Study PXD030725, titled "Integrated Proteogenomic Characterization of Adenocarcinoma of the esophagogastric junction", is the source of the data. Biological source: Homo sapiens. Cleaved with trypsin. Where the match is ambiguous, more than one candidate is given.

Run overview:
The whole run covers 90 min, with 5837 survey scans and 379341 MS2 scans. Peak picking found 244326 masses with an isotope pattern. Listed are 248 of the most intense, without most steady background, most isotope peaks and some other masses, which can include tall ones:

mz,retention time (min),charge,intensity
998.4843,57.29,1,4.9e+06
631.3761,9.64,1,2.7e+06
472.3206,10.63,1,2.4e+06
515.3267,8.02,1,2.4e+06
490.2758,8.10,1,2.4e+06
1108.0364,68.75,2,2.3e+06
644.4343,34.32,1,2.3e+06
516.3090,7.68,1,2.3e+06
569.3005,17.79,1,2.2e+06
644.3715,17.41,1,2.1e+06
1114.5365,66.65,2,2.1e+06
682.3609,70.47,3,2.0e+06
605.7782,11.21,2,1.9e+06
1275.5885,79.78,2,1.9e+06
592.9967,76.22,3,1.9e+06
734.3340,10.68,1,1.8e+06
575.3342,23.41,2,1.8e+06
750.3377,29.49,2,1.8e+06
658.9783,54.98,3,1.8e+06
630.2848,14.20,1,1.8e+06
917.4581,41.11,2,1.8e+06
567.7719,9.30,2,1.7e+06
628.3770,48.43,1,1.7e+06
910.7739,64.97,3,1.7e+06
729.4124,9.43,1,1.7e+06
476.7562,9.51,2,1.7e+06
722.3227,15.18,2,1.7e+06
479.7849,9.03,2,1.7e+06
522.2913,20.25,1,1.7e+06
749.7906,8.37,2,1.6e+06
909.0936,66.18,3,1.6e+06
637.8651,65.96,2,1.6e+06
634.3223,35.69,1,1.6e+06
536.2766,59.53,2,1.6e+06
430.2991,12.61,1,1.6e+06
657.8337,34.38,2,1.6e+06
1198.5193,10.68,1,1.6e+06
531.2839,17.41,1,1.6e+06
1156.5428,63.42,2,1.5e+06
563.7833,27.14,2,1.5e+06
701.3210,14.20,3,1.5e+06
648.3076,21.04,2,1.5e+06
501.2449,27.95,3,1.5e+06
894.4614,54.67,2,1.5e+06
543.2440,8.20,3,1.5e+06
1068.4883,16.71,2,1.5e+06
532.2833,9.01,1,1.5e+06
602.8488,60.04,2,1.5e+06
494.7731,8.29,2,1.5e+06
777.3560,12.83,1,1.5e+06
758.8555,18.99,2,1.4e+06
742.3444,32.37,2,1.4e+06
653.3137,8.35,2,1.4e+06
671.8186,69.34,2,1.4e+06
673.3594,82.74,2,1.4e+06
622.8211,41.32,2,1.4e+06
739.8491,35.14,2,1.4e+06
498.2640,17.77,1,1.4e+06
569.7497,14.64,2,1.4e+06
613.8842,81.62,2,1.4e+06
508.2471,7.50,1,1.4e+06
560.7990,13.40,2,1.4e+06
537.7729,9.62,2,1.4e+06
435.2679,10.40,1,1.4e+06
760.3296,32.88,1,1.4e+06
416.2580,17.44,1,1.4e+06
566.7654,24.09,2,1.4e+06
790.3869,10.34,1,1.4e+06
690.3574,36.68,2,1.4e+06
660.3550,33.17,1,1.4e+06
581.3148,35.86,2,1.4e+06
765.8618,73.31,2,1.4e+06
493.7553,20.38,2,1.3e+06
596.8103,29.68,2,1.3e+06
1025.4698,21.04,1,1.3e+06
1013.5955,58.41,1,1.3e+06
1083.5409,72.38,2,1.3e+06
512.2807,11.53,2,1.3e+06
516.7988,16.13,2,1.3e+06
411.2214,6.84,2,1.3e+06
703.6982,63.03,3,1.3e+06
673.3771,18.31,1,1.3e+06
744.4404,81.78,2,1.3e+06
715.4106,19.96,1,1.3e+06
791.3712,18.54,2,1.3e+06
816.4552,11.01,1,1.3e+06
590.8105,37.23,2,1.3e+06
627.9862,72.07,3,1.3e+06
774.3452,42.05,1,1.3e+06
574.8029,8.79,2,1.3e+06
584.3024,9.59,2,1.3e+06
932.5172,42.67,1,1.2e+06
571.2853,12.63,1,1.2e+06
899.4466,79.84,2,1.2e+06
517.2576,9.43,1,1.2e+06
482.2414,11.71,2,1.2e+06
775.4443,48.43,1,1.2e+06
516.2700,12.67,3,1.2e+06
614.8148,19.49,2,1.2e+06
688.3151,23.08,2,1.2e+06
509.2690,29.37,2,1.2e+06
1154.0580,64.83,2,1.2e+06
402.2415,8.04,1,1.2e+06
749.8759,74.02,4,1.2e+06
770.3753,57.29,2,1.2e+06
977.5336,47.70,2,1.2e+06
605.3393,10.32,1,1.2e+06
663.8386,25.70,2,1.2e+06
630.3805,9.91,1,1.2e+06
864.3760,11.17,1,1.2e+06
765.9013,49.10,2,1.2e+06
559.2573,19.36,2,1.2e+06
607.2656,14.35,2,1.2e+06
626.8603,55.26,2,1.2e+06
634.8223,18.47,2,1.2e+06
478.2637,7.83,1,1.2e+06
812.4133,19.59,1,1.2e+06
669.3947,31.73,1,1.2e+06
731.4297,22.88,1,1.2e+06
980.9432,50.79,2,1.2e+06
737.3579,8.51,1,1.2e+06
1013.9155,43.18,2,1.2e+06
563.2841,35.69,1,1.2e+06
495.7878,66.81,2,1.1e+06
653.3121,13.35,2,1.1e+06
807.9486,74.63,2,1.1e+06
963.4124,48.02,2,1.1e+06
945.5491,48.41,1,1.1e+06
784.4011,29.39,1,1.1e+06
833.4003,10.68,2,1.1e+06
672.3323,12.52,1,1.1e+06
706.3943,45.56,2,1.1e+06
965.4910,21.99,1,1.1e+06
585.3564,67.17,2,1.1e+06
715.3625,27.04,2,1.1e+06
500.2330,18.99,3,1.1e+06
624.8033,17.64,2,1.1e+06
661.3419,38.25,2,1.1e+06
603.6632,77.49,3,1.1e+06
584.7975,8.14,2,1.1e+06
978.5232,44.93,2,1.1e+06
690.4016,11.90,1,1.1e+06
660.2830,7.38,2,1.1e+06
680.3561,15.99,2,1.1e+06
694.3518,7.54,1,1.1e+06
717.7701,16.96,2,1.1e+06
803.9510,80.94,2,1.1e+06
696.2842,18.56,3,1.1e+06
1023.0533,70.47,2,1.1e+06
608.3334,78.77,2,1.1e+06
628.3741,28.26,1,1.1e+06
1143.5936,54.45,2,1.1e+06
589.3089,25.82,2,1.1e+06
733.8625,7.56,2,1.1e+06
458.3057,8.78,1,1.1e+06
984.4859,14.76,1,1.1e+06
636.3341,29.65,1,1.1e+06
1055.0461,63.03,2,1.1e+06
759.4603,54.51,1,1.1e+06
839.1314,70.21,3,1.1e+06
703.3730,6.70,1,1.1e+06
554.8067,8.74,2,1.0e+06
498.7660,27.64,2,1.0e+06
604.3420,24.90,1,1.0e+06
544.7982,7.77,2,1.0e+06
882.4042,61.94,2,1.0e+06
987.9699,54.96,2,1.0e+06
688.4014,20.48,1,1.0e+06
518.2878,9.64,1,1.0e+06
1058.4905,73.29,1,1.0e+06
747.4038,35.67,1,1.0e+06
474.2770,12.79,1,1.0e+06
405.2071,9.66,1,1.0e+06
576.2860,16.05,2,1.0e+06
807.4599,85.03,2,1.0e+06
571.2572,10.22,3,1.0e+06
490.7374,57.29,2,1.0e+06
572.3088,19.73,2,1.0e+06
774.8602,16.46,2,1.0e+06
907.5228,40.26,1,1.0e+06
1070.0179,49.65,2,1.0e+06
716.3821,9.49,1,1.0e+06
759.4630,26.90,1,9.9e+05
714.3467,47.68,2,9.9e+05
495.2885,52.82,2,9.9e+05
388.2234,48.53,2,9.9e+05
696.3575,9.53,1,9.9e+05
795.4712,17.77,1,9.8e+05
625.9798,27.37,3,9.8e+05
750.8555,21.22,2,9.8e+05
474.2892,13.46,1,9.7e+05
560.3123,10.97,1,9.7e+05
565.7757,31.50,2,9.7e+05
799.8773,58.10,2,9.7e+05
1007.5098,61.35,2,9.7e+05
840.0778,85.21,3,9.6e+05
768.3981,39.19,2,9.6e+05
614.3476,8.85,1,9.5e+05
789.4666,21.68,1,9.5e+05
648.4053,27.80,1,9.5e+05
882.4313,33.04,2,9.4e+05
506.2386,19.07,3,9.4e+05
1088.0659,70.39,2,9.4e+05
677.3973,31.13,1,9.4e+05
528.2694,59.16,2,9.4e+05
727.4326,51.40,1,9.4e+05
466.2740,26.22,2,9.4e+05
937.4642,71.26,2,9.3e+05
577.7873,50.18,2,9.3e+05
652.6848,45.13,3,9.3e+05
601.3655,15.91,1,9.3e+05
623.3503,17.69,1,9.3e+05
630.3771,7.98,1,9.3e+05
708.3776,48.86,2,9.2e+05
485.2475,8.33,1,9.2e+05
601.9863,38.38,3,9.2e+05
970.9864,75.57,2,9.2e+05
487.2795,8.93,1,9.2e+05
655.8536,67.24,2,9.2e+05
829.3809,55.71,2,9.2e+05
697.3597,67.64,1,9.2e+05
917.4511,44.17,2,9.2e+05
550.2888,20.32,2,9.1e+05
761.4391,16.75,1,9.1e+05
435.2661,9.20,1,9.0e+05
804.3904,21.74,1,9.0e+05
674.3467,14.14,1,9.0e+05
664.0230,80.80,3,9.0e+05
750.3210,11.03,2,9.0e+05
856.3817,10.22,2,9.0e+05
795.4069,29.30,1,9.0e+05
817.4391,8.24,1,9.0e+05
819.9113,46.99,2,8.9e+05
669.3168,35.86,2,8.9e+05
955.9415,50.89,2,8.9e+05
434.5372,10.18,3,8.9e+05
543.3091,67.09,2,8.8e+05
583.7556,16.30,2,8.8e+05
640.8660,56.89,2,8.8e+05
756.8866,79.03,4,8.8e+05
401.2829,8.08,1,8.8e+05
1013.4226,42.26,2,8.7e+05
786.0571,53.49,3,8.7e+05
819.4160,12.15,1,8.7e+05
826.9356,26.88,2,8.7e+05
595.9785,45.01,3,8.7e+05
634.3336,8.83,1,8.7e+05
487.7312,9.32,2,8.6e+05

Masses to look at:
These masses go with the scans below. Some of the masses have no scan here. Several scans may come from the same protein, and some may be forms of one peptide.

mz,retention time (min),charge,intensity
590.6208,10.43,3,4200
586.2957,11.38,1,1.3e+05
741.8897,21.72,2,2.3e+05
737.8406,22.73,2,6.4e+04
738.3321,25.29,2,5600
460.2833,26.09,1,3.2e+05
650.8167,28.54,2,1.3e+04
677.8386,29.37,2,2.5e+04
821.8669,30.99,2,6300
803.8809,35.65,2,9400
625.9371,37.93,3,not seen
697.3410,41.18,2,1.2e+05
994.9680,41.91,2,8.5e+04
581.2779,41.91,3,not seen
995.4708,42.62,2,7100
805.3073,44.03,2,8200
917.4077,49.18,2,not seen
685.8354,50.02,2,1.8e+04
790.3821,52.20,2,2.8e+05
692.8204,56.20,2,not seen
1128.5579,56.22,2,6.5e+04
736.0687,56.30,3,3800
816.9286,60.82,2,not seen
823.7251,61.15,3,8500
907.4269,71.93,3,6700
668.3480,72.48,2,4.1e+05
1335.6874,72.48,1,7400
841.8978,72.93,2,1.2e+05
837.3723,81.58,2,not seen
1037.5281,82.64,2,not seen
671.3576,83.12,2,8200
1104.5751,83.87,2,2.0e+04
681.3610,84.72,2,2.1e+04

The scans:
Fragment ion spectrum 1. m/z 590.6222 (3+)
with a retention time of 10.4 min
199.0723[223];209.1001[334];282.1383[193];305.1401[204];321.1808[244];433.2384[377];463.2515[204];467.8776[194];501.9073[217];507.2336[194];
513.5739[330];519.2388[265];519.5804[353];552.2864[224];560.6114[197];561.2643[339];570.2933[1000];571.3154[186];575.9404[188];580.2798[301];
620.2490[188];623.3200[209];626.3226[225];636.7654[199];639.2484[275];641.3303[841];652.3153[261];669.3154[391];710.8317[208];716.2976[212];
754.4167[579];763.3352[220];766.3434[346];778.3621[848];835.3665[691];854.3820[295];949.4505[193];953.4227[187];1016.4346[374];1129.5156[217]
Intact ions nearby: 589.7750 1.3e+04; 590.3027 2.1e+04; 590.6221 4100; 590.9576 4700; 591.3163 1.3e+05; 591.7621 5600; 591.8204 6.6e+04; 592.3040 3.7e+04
Peptide: TLHNNEGSYLAHTQGK
Match probability: 90%
Labelled peaks:
int. AH	209.1001
y4+	433.2384
y5-H2O+	552.2864
y5+	570.2933
b5+	580.2798
y6-H2O+	623.3200
y6+	641.3303
b12++	669.3154
b13-H2O++	710.8317
y7+	754.4167
b7+	766.3434
y14++	778.3621
b8-H2O+	835.3665
b9+	1016.4346
b10+	1129.5156

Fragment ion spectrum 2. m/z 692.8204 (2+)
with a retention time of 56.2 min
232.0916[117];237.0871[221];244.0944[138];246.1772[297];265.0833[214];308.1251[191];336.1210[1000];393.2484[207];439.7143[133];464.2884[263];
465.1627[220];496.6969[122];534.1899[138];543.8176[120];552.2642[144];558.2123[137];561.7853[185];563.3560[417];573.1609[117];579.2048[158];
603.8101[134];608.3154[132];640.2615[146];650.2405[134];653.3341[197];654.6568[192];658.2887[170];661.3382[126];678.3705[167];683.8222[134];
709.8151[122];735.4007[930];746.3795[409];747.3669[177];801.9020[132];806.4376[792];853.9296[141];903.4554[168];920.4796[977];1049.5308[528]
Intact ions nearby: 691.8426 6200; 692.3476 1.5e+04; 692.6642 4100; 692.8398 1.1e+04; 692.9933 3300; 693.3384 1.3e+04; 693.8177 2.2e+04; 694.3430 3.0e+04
Peptide: C[Trioxidation]LAENAGDVAFVK
Match probability: 85%
Runners-up: another sequence or form, probability 15%
Labelled peaks:
a2+	237.0871
y2+	246.1772
b2+	265.0833
a3+	308.1251
b3+	336.1210
y3+	393.2484
y4+	464.2884
b4+	465.1627
y11-NH3++	552.2642
y5+	563.3560
b5+	579.2048
y12-H2O++	608.3154
b6+	650.2405
y6+	678.3705
parent-H2O++	683.8222
y7+	735.4007
y8+	806.4376
y9-NH3+	903.4554
y9+	920.4796
y10+	1049.5308

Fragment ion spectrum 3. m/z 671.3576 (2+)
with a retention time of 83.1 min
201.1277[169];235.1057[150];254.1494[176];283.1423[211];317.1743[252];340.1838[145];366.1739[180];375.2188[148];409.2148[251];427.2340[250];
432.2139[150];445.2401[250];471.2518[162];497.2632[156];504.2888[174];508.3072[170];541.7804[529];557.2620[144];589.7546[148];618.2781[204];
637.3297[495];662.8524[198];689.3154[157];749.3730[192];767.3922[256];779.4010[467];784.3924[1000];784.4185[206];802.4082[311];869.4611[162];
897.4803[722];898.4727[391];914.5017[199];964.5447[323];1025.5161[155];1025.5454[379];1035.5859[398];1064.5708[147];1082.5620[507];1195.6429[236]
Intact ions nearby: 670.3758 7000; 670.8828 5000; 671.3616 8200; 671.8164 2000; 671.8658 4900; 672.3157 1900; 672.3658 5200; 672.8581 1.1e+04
Peptide: HTGLLDFLQGLQ
Match probability: 99%
Labelled peaks:
b4+	409.2148
y4+	445.2401
b5-H2O+	504.2888
b10++	541.7804
b6+	637.3297
parent-NH3++	662.8524
b7+	784.3924
y7-H2O+	802.4082
b8+	897.4803
b9+	1025.5454
b10+	1082.5620
b11+	1195.6429

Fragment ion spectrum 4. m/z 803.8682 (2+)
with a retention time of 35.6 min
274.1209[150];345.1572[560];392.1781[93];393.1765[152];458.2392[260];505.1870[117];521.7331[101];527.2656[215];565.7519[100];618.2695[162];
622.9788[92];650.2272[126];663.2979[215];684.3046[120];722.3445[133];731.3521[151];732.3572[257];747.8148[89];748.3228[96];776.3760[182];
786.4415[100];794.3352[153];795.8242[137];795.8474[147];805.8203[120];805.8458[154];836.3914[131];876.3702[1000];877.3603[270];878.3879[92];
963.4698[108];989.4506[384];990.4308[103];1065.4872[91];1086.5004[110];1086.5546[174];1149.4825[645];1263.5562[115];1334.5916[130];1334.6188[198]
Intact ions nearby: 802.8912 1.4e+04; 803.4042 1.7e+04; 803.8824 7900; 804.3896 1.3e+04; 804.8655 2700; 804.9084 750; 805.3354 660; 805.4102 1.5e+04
Peptide: LC[Carbamidomethyl]ALC[Carbamidomethyl]IGDEQGENK
Match probability: 85%
Runners-up: another sequence or form, probability 15%
Labelled peaks:
b2+	274.1209
b3+	345.1572
b4+	458.2392
int. C[Carbamidomethyl]ALC[Carbamidomethyl]	505.1870
b5+	618.2695
b6+	731.3521
y8+	876.3702
y9+	989.4506
y10+	1149.4825

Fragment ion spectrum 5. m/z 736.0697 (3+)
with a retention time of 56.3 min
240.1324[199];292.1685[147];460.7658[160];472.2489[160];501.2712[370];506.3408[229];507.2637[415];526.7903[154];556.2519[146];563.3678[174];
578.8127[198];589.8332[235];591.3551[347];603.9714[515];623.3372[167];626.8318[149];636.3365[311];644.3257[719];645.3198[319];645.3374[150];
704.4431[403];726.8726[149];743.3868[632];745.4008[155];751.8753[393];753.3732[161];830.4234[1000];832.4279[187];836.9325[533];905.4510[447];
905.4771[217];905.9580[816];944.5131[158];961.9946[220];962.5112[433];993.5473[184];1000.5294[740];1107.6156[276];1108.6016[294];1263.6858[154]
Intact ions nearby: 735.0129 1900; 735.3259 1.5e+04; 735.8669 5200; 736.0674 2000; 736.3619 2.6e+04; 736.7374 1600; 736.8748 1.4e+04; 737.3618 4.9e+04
Peptide: VALIHGITMGGGVGLSVHGQFR
Match probability: 99%
Labelled peaks:
y4+	507.2637
a6+	563.3678
y11++	578.8127
b6+	591.3551
b14-H2O++	623.3372
y13-H2O++	626.8318
y5+	644.3257
b7+	704.4431
y6+	743.3868
y15++	751.8753
y7+	830.4234
y17++	836.9325
y18++	905.4510
y18++ isotope	905.9580
y19++	961.9946
b10+	993.5473
y9+	1000.5294
b12+	1107.6156
b14+	1263.6858

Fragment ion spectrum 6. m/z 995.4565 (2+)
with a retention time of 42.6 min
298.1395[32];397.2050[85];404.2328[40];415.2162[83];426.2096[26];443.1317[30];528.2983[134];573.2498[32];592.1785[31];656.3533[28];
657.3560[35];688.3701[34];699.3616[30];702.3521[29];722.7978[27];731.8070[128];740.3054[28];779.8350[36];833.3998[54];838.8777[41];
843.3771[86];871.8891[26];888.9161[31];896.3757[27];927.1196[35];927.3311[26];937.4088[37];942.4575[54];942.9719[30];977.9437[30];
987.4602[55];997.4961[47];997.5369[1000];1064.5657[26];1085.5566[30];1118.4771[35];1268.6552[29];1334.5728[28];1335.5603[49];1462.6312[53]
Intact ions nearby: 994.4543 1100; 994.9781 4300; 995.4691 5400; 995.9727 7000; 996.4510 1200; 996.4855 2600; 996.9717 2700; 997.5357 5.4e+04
Peptide: DVTVLQN[Deamidated]TDGNNNEAWAK
Match probability: 85%
Runners-up: another sequence or form, probability 15%
Labelled peaks:
b3-H2O+	298.1395
b4-H2O+	397.2050
y3+	404.2328
b4+	415.2162
b5+	528.2983
b6+	656.3533
y13-H2O++	722.7978
y13++	731.8070
y14-NH3++	779.8350
b9+	987.4602
y10+	1118.4771
y12+	1334.5728
y13+	1462.6312

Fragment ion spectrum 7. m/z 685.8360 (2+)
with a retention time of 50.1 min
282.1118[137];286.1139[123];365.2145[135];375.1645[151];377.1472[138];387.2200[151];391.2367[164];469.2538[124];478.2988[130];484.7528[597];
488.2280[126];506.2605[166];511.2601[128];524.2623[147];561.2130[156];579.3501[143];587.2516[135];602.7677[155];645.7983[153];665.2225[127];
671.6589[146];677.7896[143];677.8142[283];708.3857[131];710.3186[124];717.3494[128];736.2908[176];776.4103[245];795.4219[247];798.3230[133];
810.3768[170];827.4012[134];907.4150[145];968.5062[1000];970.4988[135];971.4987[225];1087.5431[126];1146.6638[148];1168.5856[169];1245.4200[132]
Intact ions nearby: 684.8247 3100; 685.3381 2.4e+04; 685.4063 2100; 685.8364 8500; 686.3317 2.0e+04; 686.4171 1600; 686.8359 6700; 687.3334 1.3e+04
Peptide: MAAEPYETIAFK
Match probability: 99%
Labelled peaks:
y3+	365.2145
y4+	478.2988
y8++	484.7528
y5+	579.3501
y6+	708.3857
y8+	968.5062
y10+	1168.5856

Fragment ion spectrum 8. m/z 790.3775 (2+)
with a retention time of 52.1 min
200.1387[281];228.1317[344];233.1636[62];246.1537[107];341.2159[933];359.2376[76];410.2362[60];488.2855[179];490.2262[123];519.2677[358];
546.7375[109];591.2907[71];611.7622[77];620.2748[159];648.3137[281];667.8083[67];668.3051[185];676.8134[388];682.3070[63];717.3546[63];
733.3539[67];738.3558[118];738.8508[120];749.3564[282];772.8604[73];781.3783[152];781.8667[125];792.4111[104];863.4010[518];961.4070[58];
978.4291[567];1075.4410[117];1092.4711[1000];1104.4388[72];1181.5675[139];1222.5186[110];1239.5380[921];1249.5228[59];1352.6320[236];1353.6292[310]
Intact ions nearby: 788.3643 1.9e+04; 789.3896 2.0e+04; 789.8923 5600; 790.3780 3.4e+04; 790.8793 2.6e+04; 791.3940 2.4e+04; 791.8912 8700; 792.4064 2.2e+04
Peptide: NLLFNDNTEC[Carbamidomethyl]LAR
Match probability: 99%
Labelled peaks:
a2+	200.1387
b2+	228.1317
y2+	246.1537
b3+	341.2159
y3+	359.2376
b4+	488.2855
int. LFND	490.2262
y4+	519.2677
y9++	546.7375
y10-NH3++	611.7622
y10++	620.2748
y5+	648.3137
y11-H2O++	667.8083
y11-NH3++	668.3051
y11++	676.8134
b6+	717.3546
y12++	733.3539
y6+	749.3564
parent-H2O++	781.3783
parent-NH3++	781.8667
y7+	863.4010
y8-NH3+	961.4070
y8+	978.4291
y9-NH3+	1075.4410
y9+	1092.4711
y10-NH3+	1222.5186
y10+	1239.5380
y11+	1352.6320
y11+ isotope	1353.6292

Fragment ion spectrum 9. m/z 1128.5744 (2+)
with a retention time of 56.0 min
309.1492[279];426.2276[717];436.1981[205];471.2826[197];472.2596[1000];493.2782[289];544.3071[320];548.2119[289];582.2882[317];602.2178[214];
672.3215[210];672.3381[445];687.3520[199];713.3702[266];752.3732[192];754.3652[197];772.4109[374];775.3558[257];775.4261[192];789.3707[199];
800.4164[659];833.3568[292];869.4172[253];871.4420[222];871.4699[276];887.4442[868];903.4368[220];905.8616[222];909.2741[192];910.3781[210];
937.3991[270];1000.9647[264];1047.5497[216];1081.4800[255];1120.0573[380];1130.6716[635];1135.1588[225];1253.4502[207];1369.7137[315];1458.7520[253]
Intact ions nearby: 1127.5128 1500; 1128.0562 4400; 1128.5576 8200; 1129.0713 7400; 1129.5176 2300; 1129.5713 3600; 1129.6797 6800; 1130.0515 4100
Peptide: unidentified

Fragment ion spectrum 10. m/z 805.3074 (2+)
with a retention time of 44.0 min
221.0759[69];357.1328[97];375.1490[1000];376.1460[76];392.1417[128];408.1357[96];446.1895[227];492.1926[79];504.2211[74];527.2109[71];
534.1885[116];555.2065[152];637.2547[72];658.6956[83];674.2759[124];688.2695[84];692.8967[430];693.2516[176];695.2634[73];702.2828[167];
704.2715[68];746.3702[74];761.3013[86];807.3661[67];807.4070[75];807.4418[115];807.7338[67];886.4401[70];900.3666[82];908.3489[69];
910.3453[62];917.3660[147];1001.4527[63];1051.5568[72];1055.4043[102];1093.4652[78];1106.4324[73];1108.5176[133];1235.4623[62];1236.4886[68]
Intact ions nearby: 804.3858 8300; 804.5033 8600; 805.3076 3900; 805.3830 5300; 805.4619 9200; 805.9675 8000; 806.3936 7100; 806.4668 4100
Peptide: FDEYFSQSC[Carbamidomethyl]APGSD
Match probability: 99%
Labelled peaks:
y2+	221.0759
y4+	375.1490
b3+	392.1417
int. DEY	408.1357
y5+	446.1895
a4+	527.2109
b4+	555.2065
a5+	674.2759
y7+	693.2516
b5+	702.2828
y9+	908.3489
b7+	917.3660
y10+	1055.4043
b10+	1235.4623

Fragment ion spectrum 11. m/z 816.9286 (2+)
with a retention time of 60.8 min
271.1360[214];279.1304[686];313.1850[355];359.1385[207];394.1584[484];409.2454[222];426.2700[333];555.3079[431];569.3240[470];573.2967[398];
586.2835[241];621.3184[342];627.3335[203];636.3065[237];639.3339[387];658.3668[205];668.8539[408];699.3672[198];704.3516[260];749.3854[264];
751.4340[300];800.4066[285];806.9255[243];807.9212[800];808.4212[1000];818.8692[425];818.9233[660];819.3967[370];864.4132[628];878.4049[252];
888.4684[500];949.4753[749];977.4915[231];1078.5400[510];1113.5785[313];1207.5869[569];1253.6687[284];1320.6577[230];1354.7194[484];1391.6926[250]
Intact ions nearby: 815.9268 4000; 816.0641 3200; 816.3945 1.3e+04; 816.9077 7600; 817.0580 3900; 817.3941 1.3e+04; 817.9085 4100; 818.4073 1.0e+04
Peptide: QLALETIDINKDPY
Match probability: 99%
Labelled peaks:
y2+	279.1304
b3+	313.1850
y3+	394.1584
b4-NH3+	409.2454
b4+	426.2700
b5+	555.3079
y5+	636.3065
b6-NH3+	639.3339
b12-H2O++	668.8539
y6+	749.3854
b7-H2O+	751.4340
parent-H2O++	807.9212
parent-NH3++	808.4212
y7+	864.4132
y8+	977.4915
y9+	1078.5400
y10+	1207.5869
y11+	1320.6577
b12+	1354.7194
y12+	1391.6926

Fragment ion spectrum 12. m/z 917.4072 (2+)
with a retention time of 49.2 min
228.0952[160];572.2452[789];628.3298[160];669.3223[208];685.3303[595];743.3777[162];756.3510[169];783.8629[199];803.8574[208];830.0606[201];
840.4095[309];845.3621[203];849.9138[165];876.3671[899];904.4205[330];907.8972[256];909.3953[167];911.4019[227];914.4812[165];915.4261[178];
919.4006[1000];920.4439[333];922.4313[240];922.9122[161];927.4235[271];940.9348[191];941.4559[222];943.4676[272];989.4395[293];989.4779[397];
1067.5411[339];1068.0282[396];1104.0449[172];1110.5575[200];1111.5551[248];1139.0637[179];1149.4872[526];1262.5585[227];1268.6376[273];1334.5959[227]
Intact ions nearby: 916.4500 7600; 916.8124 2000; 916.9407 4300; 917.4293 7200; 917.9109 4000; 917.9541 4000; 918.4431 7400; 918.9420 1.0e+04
Peptide: [Delta:H(2)C(2)]-SNLC[Carbamidomethyl]ALC[Carbamidomethyl]IGDEQGENK
Match probability: 40%
Runners-up: another sequence or form, probability 60%
Labelled peaks:
b2+	228.0952
b5+	572.2452
b6+	685.3303
y14++	803.8574
b7+	845.3621
y8+	876.3671
y9+	989.4395
y10+	1149.4872
y11+	1262.5585

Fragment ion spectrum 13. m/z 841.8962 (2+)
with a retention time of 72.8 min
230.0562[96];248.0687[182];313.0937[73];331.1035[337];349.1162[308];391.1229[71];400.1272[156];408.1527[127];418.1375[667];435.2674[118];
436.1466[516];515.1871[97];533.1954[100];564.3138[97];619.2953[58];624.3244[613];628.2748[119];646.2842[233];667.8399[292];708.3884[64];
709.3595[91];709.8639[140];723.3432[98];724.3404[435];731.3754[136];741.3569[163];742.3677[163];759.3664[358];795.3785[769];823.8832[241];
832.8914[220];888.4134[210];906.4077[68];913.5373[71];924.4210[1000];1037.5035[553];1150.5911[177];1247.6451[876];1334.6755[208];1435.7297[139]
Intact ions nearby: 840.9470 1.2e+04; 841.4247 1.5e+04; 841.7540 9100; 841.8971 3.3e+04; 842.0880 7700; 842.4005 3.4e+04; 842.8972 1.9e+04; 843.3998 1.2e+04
Peptide: C[Carbamidomethyl]STSPLLEAC[Carbamidomethyl]EFLR
Match probability: 99%
Labelled peaks:
b2-H2O+	230.0562
b2+	248.0687
b3-H2O+	331.1035
b3+	349.1162
a4+	408.1527
b4-H2O+	418.1375
y3+	435.2674
b4+	436.1466
b5-H2O+	515.1871
b5+	533.1954
y4+	564.3138
y10++	624.3244
b6-H2O+	628.2748
b6+	646.2842
y11++	667.8399
y12-H2O++	709.3595
y12-H2O++ isotope	709.8639
y5+	724.3404
a7+	731.3754
b7-H2O+	741.3569
b7+	759.3664
y6+	795.3785
parent-H2O++	832.8914
b8+	888.4134
y7-H2O+	906.4077
y7+	924.4210
y8+	1037.5035
y9+	1150.5911
y10+	1247.6451
y11+	1334.6755
y12+	1435.7297

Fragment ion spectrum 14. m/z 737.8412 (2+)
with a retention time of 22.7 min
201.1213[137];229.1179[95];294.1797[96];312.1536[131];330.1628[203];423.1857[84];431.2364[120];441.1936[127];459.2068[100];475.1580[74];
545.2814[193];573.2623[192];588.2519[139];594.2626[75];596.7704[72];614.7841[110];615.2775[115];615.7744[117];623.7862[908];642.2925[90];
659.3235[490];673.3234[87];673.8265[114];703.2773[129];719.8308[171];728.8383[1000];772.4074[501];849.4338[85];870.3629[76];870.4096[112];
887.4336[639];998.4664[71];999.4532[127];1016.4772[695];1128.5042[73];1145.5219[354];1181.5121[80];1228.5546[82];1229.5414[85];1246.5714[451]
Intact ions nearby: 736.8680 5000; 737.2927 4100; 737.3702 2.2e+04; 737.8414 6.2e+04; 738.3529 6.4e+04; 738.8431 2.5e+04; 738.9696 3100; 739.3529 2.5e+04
Peptide: EVTEEDLNNHFK
Match probability: 99%
Labelled peaks:
a2+	201.1213
b2+	229.1179
y2+	294.1797
b3-H2O+	312.1536
b3+	330.1628
y3+	431.2364
b4-H2O+	441.1936
b4+	459.2068
y4+	545.2814
y9++	573.2623
b5+	588.2519
y10-H2O++	614.7841
y10-NH3++	615.2775
y10-NH3++ isotope	615.7744
y10++	623.7862
y5-NH3+	642.2925
y5+	659.3235
y11++	673.3234
y11++ isotope	673.8265
b6+	703.2773
parent-H2O++	728.8383
y6+	772.4074
y7-NH3+	870.4096
y7+	887.4336
y8-H2O+	998.4664
y8-NH3+	999.4532
y8+	1016.4772
y9-NH3+	1128.5042
y9+	1145.5219
b10+	1181.5121
y10-H2O+	1228.5546
y10-NH3+	1229.5414
y10+	1246.5714

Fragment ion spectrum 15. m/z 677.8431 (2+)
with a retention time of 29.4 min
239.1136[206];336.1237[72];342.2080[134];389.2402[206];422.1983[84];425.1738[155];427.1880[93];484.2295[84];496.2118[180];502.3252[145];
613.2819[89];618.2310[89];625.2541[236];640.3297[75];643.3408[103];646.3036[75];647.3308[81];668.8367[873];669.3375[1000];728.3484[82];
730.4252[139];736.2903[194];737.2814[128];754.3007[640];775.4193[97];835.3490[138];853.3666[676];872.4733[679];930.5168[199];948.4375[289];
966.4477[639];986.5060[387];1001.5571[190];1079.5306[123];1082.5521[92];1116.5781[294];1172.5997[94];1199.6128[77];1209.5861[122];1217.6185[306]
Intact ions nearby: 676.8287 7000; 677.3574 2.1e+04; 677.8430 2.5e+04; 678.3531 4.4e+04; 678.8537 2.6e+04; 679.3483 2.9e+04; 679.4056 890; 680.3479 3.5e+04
Peptide: HTDAAEEVLLEK
Match probability: 99%
Labelled peaks:
b2+	239.1136
b3-H2O+	336.1237
y3+	389.2402
b4+	425.1738
b8++	427.1880
b5+	496.2118
y4+	502.3252
b6+	625.2541
parent-H2O++	668.8367
parent-NH3++	669.3375
y6+	730.4252
b7-H2O+	736.2903
b7+	754.3007
b8-H2O+	835.3490
b8+	853.3666
y8+	930.5168
b9-H2O+	948.4375
b9+	966.4477
y9+	1001.5571
b10+	1079.5306
y10+	1116.5781
y11-H2O+	1199.6128
y11+	1217.6185

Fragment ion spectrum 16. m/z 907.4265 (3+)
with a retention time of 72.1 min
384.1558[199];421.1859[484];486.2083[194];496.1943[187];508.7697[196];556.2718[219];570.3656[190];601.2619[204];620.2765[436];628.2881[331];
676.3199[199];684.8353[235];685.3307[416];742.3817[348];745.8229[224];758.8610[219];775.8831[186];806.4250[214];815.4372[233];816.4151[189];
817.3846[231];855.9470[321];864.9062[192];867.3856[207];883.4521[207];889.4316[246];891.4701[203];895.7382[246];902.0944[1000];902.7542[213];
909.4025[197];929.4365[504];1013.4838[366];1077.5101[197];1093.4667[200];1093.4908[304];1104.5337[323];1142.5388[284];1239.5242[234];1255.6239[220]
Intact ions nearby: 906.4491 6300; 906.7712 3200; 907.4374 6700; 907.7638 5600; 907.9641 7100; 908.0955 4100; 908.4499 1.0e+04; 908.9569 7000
Peptide: FC[Carbamidomethyl]LFQSETKNLLFNDNTEC[Carbamidomethyl]LAR
Match probability: 60%
Runners-up: another sequence or form, probability 40%
Labelled peaks:
b3+	421.1859
y10++	620.2765
b10++	628.2881
b11-NH3++	676.3199
b11++	684.8353
b15++	929.4365
y10+	1239.5242

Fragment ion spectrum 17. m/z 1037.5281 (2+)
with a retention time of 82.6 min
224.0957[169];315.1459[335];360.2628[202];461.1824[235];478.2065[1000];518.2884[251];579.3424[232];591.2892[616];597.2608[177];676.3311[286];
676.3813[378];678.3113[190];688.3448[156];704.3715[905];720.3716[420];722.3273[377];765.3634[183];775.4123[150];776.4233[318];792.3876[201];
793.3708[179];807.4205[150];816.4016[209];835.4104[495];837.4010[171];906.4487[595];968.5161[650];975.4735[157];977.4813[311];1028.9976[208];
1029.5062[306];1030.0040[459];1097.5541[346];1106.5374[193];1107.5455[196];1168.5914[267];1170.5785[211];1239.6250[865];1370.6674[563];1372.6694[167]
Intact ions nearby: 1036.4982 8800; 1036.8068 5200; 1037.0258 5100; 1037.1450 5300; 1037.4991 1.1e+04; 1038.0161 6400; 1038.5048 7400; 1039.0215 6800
Relative to scan 7, the neutral mass is about 703.38 Da heavier. Recurring here: that scan's y5+, y8+ and y10+.
Peptide: WQYLLMAAEPYETIAFK
Match probability: 99%
Labelled peaks:
b2+	315.1459
b3-NH3+	461.1824
b3+	478.2065
y5+	579.3424
b4+	591.2892
a5+	676.3813
b5+	704.3715
a6+	807.4205
b6+	835.4104
b7+	906.4487
y8+	968.5161
b8+	977.4813
parent-NH3++	1028.9976
parent-NH3++ isotope	1029.5062
parent-NH3++ 2nd isotope	1030.0040
y9+	1097.5541
b9+	1106.5374
b9+ isotope	1107.5455
y10+	1168.5914
y11+	1239.6250
y12+	1370.6674

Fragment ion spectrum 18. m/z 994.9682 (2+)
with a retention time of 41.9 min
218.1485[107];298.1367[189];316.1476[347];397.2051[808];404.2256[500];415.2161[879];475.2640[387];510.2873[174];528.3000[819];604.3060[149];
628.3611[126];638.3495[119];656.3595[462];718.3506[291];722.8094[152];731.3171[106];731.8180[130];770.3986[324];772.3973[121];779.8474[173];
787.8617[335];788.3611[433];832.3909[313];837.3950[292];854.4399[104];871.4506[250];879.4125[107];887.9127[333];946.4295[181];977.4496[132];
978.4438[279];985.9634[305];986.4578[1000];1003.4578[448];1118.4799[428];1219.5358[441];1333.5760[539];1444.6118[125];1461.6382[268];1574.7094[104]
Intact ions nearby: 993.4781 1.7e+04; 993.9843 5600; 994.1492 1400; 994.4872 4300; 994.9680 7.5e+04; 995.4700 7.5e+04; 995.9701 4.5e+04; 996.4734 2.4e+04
Relative to scan 6, the neutral mass is about 0.98 Da lighter. Shared peaks include that scan's b4+, b5+, b6+, y3+ and y10+. Moved by the same mass, divided by the ion's charge: scan 6's y12+ to 1333.5760, y13+ to 1461.6382, y13++ to 731.3171.
Peptide: DVTVLQNTDGNNNEAWAK
Match probability: 99%
Labelled peaks:
y2+	218.1485
b3-H2O+	298.1367
b3+	316.1476
b4-H2O+	397.2051
y3+	404.2256
b4+	415.2161
y4+	475.2640
b5-H2O+	510.2873
b5+	528.3000
y5+	604.3060
a6+	628.3611
b6-H2O+	638.3495
b6+	656.3595
y6+	718.3506
y13-NH3++	722.8094
y13++	731.3171
y13++ isotope	731.8180
b7+	770.3986
y14++	787.8617
y14++ isotope	788.3611
y7+	832.3909
y15++	837.3950
b8+	871.4506
y16-NH3++	879.4125
y16++	887.9127
y8+	946.4295
parent-H2O++	985.9634
parent-NH3++	986.4578
y9+	1003.4578
y10+	1118.4799
y11+	1219.5358
y12+	1333.5760
y13-NH3+	1444.6118
y13+	1461.6382
y14+	1574.7094

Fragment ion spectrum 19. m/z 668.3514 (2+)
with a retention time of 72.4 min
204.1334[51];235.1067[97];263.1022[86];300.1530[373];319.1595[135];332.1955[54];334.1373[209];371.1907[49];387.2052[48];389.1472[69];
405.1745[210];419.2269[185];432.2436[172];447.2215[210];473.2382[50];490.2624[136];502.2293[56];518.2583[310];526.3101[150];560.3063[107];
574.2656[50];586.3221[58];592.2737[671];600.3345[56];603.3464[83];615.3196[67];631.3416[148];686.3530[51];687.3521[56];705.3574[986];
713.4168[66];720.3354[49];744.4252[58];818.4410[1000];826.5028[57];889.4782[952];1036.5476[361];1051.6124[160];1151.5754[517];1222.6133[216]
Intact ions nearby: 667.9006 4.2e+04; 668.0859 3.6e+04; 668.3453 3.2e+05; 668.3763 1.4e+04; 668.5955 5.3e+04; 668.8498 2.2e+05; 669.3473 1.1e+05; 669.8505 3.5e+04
Peptide: LADFALLC[Carbamidomethyl]LDGK
Match probability: 99%
Labelled peaks:
y2+	204.1334
int. DF-CO	235.1067
int. DF	263.1022
b3+	300.1530
y3+	319.1595
int. FAL	332.1955
int. ADF	334.1373
int. LLC[Carbamidomethyl]	387.2052
int. C[Carbamidomethyl]LD	389.1472
int. ADFA	405.1745
a4+	419.2269
y4+	432.2436
b4+	447.2215
a5+	490.2624
int. LC[Carbamidomethyl]LD	502.2293
b5+	518.2583
y5-H2O+	574.2656
y5+	592.2737
a6+	603.3464
b6+	631.3416
y6-H2O+	687.3521
y6+	705.3574
b7+	744.4252
y7+	818.4410
y8+	889.4782
y9+	1036.5476
y10+	1151.5754
y11+	1222.6133

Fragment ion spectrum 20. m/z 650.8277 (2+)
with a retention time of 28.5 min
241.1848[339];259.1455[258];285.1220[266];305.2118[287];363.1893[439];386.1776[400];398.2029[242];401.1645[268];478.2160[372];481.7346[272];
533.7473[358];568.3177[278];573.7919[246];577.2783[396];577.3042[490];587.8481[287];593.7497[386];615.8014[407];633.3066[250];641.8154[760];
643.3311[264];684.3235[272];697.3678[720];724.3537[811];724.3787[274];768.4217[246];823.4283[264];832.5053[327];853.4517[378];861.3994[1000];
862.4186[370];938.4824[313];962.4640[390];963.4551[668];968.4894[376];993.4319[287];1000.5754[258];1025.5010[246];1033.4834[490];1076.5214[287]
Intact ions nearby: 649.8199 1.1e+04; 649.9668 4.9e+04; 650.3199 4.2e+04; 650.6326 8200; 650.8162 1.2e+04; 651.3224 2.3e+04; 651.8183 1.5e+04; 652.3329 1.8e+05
Peptide: [Delta:H(2)C(2)]-AGIATHFVDSEK
Match probability: 65%
Runners-up: another sequence or form, probability 35%
Labelled peaks:
y3+	363.1893
y4+	478.2160
y8++	481.7346
y10++	573.7919
y5+	577.2783
b6+	577.3042
parent-H2O++	641.8154
y6+	724.3537
b7+	724.3787
y7+	861.3994
b9+	938.4824
y8+	962.4640
b10+	1025.5010
y9+	1033.4834

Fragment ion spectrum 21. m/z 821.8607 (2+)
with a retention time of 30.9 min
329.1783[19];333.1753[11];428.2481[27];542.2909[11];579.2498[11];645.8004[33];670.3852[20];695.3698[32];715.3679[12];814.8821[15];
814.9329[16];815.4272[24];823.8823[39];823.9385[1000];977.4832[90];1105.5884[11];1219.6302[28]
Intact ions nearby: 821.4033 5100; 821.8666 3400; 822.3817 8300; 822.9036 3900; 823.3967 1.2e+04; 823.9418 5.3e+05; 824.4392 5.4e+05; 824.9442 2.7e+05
Peptide: EEYMLNNAVGSC[Carbamidomethyl]QK
Match probability: 60%
Runners-up: another sequence or form, probability 40%
Labelled peaks:
y5+	579.2498

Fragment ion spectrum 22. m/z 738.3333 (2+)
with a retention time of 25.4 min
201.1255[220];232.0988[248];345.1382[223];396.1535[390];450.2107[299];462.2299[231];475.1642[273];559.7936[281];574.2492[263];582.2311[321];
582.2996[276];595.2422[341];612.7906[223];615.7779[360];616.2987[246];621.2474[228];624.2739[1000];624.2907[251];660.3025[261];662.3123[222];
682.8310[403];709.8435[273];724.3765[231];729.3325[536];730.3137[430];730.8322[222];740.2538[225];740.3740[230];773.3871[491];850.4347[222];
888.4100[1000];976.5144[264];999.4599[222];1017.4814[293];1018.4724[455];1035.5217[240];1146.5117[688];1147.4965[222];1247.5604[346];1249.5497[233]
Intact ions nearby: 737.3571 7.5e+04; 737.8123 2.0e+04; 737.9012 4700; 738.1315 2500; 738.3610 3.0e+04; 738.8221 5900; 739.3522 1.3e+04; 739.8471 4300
Peptide: EVTEEDLNN[Deamidated]HFK
Match probability: 45%
Runners-up: EVTEEDLN[Deamidated]NHFK, probability 40%; another sequence or form, probability 15%
Positional isomers that this scan does not fully resolve.
Labelled peaks, taking the likeliest candidate:
a2+	201.1255
int. TEED	475.1642
y10++	624.2739
y5+	660.3025
parent-H2O++	729.3325
y6+	773.3871
y7+	888.4100
y8-H2O+	999.4599
y9+	1146.5117
y10+	1247.5604

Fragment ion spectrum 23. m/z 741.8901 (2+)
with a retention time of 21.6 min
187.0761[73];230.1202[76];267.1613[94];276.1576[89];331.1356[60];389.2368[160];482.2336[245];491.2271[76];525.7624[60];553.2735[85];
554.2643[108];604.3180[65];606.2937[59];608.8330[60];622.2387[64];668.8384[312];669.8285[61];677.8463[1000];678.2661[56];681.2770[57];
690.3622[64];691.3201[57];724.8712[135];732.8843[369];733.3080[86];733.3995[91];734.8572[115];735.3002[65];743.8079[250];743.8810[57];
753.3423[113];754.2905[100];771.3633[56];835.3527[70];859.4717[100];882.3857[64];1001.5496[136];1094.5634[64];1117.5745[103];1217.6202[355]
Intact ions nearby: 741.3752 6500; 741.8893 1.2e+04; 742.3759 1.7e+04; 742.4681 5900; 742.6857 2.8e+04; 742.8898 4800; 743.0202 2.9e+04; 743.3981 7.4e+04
Relative to scan 15, this peptide measures about 128.09 Da heavier. The peaks in common include that scan's y3+, y9+ and y11+. Moved by the same mass, divided by the ion's charge: scan 15's b4+ to 553.2735 (b5+ here), b6+ to 753.3423 (b7+ here), b7+ to 882.3857 (b8+ here), b8++ to 491.2271 (b9++ here), b9+ to 1094.5634 (b10+ here).
Peptide: KHTDAAEEVLLEK
Match probability: 99%
Labelled peaks:
y2+	276.1576
y3+	389.2368
b4+	482.2336
b9++	491.2271
b5+	553.2735
b11++	604.3180
b6-H2O+	606.2937
b12++	668.8384
y12++	677.8463
parent-H2O++	732.8843
b7+	753.3423
y7+	859.4717
b8+	882.3857
y9+	1001.5496
b10+	1094.5634
y11+	1217.6202

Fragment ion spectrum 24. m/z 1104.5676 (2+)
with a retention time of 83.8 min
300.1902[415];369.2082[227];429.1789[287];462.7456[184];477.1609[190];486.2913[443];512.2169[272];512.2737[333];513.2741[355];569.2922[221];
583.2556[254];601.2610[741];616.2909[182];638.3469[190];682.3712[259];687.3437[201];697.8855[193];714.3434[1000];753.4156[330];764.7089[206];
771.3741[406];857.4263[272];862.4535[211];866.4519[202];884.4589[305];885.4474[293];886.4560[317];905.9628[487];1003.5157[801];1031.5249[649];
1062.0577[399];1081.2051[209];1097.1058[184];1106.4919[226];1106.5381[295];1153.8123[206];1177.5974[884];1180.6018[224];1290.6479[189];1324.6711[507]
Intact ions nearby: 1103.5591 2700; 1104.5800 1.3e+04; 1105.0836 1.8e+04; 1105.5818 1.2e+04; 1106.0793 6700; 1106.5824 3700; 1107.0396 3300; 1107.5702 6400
Peptide: AMPETAIGLFPDVGGGYFLPR
Match probability: 90%
Labelled peaks:
b4+	429.1789
b5-H2O+	512.2169
int. PETAI	512.2737
int. PETAIG	569.2922
b6-H2O+	583.2556
b6+	601.2610
b7+	714.3434
b8+	771.3741
y8+	866.4519
b9+	884.4589
y19++	1003.5157
b10+	1031.5249
y11+	1177.5974
y12+	1324.6711

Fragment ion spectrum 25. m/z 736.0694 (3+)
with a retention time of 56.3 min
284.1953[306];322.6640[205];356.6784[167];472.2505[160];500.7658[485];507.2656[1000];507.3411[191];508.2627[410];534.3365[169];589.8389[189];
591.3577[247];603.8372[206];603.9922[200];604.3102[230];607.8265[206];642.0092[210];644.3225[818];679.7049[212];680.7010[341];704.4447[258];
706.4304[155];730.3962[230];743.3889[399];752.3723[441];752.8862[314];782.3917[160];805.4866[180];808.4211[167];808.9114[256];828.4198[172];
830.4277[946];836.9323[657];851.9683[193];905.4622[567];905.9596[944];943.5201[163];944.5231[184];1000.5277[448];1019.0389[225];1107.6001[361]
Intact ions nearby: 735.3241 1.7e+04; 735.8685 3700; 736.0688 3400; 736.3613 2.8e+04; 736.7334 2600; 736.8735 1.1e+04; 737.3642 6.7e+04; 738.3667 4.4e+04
Same precursor as scan 5 and at about the same time. The peaks in common include scan 5's b12+, y4+, y5+, y6+, y7+, y9+, y17++ and y18++.
Peptide: VALIHGITMGGGVGLSVHGQFR
Match probability: 99%
Labelled peaks:
b3+	284.1953
y5++	322.6640
y8++	472.2505
y9++	500.7658
y4+	507.2656
b5+	534.3365
b6+	591.3577
b13++	603.8372
y5+	644.3225
b7+	704.4447
parent-NH3+++	730.3962
y6+	743.3889
b8+	805.4866
y16++	808.4211
y17-NH3++	828.4198
y7+	830.4277
y17++	836.9323
y18++	905.4622
y18++ isotope	905.9596
y8+	943.5201
y8+ isotope	944.5231
y9+	1000.5277
b12+	1107.6001

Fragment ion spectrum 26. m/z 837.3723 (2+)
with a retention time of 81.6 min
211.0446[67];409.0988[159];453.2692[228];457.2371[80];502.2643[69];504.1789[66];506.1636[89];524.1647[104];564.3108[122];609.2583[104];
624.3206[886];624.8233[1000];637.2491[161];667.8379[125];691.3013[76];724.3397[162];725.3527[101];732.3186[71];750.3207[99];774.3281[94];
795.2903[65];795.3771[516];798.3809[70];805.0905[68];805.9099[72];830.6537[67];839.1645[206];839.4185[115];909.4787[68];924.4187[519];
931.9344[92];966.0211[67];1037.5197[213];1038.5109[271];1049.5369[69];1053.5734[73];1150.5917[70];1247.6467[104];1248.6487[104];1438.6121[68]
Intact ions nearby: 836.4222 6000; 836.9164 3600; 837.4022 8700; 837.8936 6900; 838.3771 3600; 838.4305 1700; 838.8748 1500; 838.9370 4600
Against scan 13, the neutral mass is about 9.05 Da lighter. The peaks in common include scan 13's y5+, y6+, y7+, y8+, y9+, y10+, y10++ and y11++. Shifted by that mass: that scan's b6+ to 637.2491, b7+ to 750.3207.
Peptide: C[Trioxidation]STSPLLEAC[Carbamidomethyl]EFLR
Match probability: 85%
Runners-up: another sequence or form, probability 15%
Labelled peaks:
b4-H2O+	409.0988
int. PLLE	453.2692
b5-H2O+	506.1636
b5+	524.1647
y4+	564.3108
y10++	624.3206
y10++ isotope	624.8233
b6+	637.2491
y11++	667.8379
y5+	724.3397
b7-H2O+	732.3186
b7+	750.3207
y6+	795.3771
y7+	924.4187
y8+	1037.5197
y9+	1150.5917
y10+	1247.6467
y10+ isotope	1248.6487

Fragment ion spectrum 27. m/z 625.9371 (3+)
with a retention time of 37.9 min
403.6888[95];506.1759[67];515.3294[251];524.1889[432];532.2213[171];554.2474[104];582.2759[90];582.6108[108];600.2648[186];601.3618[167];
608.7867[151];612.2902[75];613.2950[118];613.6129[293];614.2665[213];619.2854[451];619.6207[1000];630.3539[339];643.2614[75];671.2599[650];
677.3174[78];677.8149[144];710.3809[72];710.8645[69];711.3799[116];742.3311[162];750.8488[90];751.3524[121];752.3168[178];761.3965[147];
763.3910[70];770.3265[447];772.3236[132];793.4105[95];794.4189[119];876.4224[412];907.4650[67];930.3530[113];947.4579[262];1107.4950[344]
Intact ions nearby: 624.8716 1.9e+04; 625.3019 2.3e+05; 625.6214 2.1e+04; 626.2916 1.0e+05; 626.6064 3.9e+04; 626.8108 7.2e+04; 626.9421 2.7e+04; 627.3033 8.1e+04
Peptide: none found
Several fragments fit a peptide of similar m/z: HPEC[Carbamidomethyl]FVC[Carbamidomethyl]ADC[Carbamidomethyl]NLNLK/3 at m/z 626.27, with b4+ 524.1889, b5+ 671.2599, y6+ 761.3965, b6+ 770.3265, y7+ 876.4224, y8+ 947.4579, y9+ 1107.4950

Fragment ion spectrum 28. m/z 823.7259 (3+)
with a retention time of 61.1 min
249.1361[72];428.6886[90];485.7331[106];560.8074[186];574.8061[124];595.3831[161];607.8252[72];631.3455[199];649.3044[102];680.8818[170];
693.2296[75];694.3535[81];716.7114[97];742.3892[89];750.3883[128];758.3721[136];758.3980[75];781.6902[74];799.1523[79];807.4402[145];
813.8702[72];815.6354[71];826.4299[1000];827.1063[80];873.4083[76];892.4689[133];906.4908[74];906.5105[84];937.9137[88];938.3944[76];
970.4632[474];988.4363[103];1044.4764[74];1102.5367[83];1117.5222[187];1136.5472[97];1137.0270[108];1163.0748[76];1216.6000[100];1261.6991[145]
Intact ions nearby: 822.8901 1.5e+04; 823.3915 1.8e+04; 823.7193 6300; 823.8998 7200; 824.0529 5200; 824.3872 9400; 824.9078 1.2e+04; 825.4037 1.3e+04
Peptide: TPALIVYGDQDPMGQTSFEHLK plus a sodium ion in place of a proton (+21.982 Da), site not determined
Match probability: 35%
Runners-up: another sequence or form, probability 65%
Labelled peaks:
b6+	595.3831
y6-H2O+	742.3892
y16++	937.9137

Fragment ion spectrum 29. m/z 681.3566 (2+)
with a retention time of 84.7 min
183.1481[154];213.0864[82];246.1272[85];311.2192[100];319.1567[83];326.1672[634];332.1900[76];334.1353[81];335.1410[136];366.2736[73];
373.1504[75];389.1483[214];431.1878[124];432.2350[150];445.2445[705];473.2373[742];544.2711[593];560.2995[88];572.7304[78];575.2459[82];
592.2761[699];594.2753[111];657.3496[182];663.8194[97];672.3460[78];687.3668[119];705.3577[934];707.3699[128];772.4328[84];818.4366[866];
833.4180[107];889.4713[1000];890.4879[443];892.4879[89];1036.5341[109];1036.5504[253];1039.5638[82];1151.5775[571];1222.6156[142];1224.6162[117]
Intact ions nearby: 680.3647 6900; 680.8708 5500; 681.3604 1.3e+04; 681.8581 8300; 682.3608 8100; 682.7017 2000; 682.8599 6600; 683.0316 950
Relative to scan 19, the neutral mass is about 26.01 Da heavier. The peaks in common include that scan's y3+, y5+, y6+, y7+, y8+, y9+, y10+ and y11+. Moved by the same mass: scan 19's b3+ to 326.1672, b4+ to 473.2373, b5+ to 544.2711, b6+ to 657.3496.
Peptide: [Delta:H(2)C(2)]-LADFALLC[Carbamidomethyl]LDGK
Match probability: 90%
Labelled peaks:
a2+	183.1481
y3+	319.1567
b3+	326.1672
int. ADF	334.1353
int. C[Carbamidomethyl]LD	389.1483
y8++	445.2445
b4+	473.2373
b5+	544.2711
y5-NH3+	575.2459
y5+	592.2761
b6+	657.3496
parent-H2O++	672.3460
y6+	705.3577
y7+	818.4366
y8+	889.4713
y9+	1036.5504
y10+	1151.5775
y11+	1222.6156

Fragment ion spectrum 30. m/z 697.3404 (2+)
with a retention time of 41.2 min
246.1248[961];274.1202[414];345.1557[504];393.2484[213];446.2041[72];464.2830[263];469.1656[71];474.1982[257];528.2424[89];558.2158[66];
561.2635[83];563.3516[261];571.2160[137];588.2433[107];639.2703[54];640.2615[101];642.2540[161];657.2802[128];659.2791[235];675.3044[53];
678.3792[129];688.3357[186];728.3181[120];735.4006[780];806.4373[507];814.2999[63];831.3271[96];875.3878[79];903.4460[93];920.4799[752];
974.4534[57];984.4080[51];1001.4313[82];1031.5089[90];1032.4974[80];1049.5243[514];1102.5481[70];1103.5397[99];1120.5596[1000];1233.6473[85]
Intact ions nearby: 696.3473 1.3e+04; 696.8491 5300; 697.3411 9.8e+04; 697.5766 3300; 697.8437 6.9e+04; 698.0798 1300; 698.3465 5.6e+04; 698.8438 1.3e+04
Compared with scan 2, this peptide measures about 9.04 Da heavier. Shared peaks include scan 2's y3+, y4+, y5+, y6+, y7+, y8+, y9+ and y10+. Moved by the same mass: that scan's b2+ to 274.1202, b3+ to 345.1557, b4+ to 474.1982, b5+ to 588.2433, b6+ to 659.2791.
Peptide: C[Carbamidomethyl]LAENAGDVAFVK
Match probability: 99%
Labelled peaks:
a2+	246.1248
b2+	274.1202
b3+	345.1557
y3+	393.2484
a4+	446.2041
y4+	464.2830
b4+	474.1982
y5+	563.3516
b5-NH3+	571.2160
b5+	588.2433
b6-NH3+	642.2540
b6+	659.2791
y6+	678.3792
parent-H2O++	688.3357
y7+	735.4006
y8+	806.4373
b8-NH3+	814.2999
b8+	831.3271
y9-NH3+	903.4460
y9+	920.4799
b10-NH3+	984.4080
b10+	1001.4313
y10-H2O+	1031.5089
y10-NH3+	1032.4974
y10+	1049.5243
y11-H2O+	1102.5481
y11-NH3+	1103.5397
y11+	1120.5596
y12+	1233.6473

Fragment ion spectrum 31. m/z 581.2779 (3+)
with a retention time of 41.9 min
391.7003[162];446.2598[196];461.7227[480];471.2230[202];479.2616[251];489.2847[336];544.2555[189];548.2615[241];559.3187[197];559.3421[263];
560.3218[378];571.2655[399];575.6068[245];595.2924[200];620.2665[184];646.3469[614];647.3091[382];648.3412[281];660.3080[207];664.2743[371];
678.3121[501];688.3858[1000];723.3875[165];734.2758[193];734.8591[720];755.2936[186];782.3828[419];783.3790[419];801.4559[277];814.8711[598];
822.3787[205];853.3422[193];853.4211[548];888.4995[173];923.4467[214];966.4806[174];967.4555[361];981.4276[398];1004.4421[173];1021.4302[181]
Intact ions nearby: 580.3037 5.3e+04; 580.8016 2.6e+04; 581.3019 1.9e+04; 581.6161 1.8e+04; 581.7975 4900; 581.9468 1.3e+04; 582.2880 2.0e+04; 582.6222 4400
Peptide: LC[Carbamidomethyl]LTLHNNEGSYLAH
Match probability: 99%
Labelled peaks:
b9++	548.2615
parent-NH3+++	575.6068
y6+	647.3091
y12++	678.3121
y13++	734.8591
y14++	814.8711
b8+	966.4806
y9+	1004.4421

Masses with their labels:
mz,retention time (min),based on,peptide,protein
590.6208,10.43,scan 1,TLHNNEGSYLAHTQGK,SF3A2
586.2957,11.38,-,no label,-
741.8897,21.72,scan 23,KHTDAAEEVLLEK,HIBCH
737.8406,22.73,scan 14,EVTEEDLNNHFK,HIBCH
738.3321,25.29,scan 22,EVTEEDLNN[Deamidated]HFK (site uncertain),HIBCH
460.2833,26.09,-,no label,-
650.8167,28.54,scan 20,[Delta:H(2)C(2)]-AGIATHFVDSEK (uncertain),"HIBCH, if the peptide is right"
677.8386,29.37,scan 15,HTDAAEEVLLEK,HIBCH
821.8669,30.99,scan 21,EEYMLNNAVGSC[Carbamidomethyl]QK (uncertain),"HIBCH, if the peptide is right"
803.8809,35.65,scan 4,LC[Carbamidomethyl]ALC[Carbamidomethyl]IGDEQGENK,LTF
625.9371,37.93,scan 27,no label,-
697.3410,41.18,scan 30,C[Carbamidomethyl]LAENAGDVAFVK,LTF
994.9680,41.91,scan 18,DVTVLQNTDGNNNEAWAK,LTF
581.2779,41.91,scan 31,LC[Carbamidomethyl]LTLHNNEGSYLAH,SF3A2
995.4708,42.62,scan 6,DVTVLQN[Deamidated]TDGNNNEAWAK,LTF
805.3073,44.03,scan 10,FDEYFSQSC[Carbamidomethyl]APGSD,LTF
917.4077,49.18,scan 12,[Delta:H(2)C(2)]-SNLC[Carbamidomethyl]ALC[Carbamidomethyl]IGDEQGENK (only a guess),"LTF, if the peptide is right"
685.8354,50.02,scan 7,MAAEPYETIAFK,SF3A2
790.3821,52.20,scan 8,NLLFNDNTEC[Carbamidomethyl]LAR,LTF
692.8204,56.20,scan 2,C[Trioxidation]LAENAGDVAFVK,LTF
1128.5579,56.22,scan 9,no label,-
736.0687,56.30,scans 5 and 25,VALIHGITMGGGVGLSVHGQFR,HIBCH
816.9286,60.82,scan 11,QLALETIDINKDPY,SF3A2
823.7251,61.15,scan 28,TPALIVYGDQDPMGQTSFEHLK + a sodium ion in place of a proton (+21.982 Da) (site open) (only a guess),"ABHD14B, if the peptide is right"
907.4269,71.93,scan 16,FC[Carbamidomethyl]LFQSETKNLLFNDNTEC[Carbamidomethyl]LAR (uncertain),"LTF, if the peptide is right"
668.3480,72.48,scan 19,LADFALLC[Carbamidomethyl]LDGK,LTF
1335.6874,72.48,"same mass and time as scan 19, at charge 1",LADFALLC[Carbamidomethyl]LDGK,LTF
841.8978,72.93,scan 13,C[Carbamidomethyl]STSPLLEAC[Carbamidomethyl]EFLR,LTF
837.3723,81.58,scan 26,C[Trioxidation]STSPLLEAC[Carbamidomethyl]EFLR,LTF
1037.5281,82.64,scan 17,WQYLLMAAEPYETIAFK,SF3A2
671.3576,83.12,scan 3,HTGLLDFLQGLQ,ABHD14B
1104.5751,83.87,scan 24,AMPETAIGLFPDVGGGYFLPR,HIBCH
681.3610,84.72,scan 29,[Delta:H(2)C(2)]-LADFALLC[Carbamidomethyl]LDGK,LTF

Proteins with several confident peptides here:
- Scans 1, 7, 11, 17 and 31: 5 peptides of Splicing factor 3A subunit 2 (SF3A2, Q15428). These scans cover residues 32-45, 58-76 and 166-182 of its 464 residues.
- Scans 2, 4, 6, 8, 10, 13, 18, 19, 26, 29 and 30: 7 peptides of Lactotransferrin (LTF, P02788). These scans cover residues 504-517, 522-535, 553-583, 587-598, 659-671 and 696-709 of its 710 residues. Scans 12 and 16 may belong here too.
- Scans 5, 14, 15, 22, 23, 24 and 25: 5 peptides of 3-hydroxyisobutyryl-CoA hydrolase, mitochondrial (HIBCH, Q6NVY1). These scans cover residues 30-42, 136-157, 166-186 and 366-377 of its 386 residues. Scans 20 and 21 may belong here too.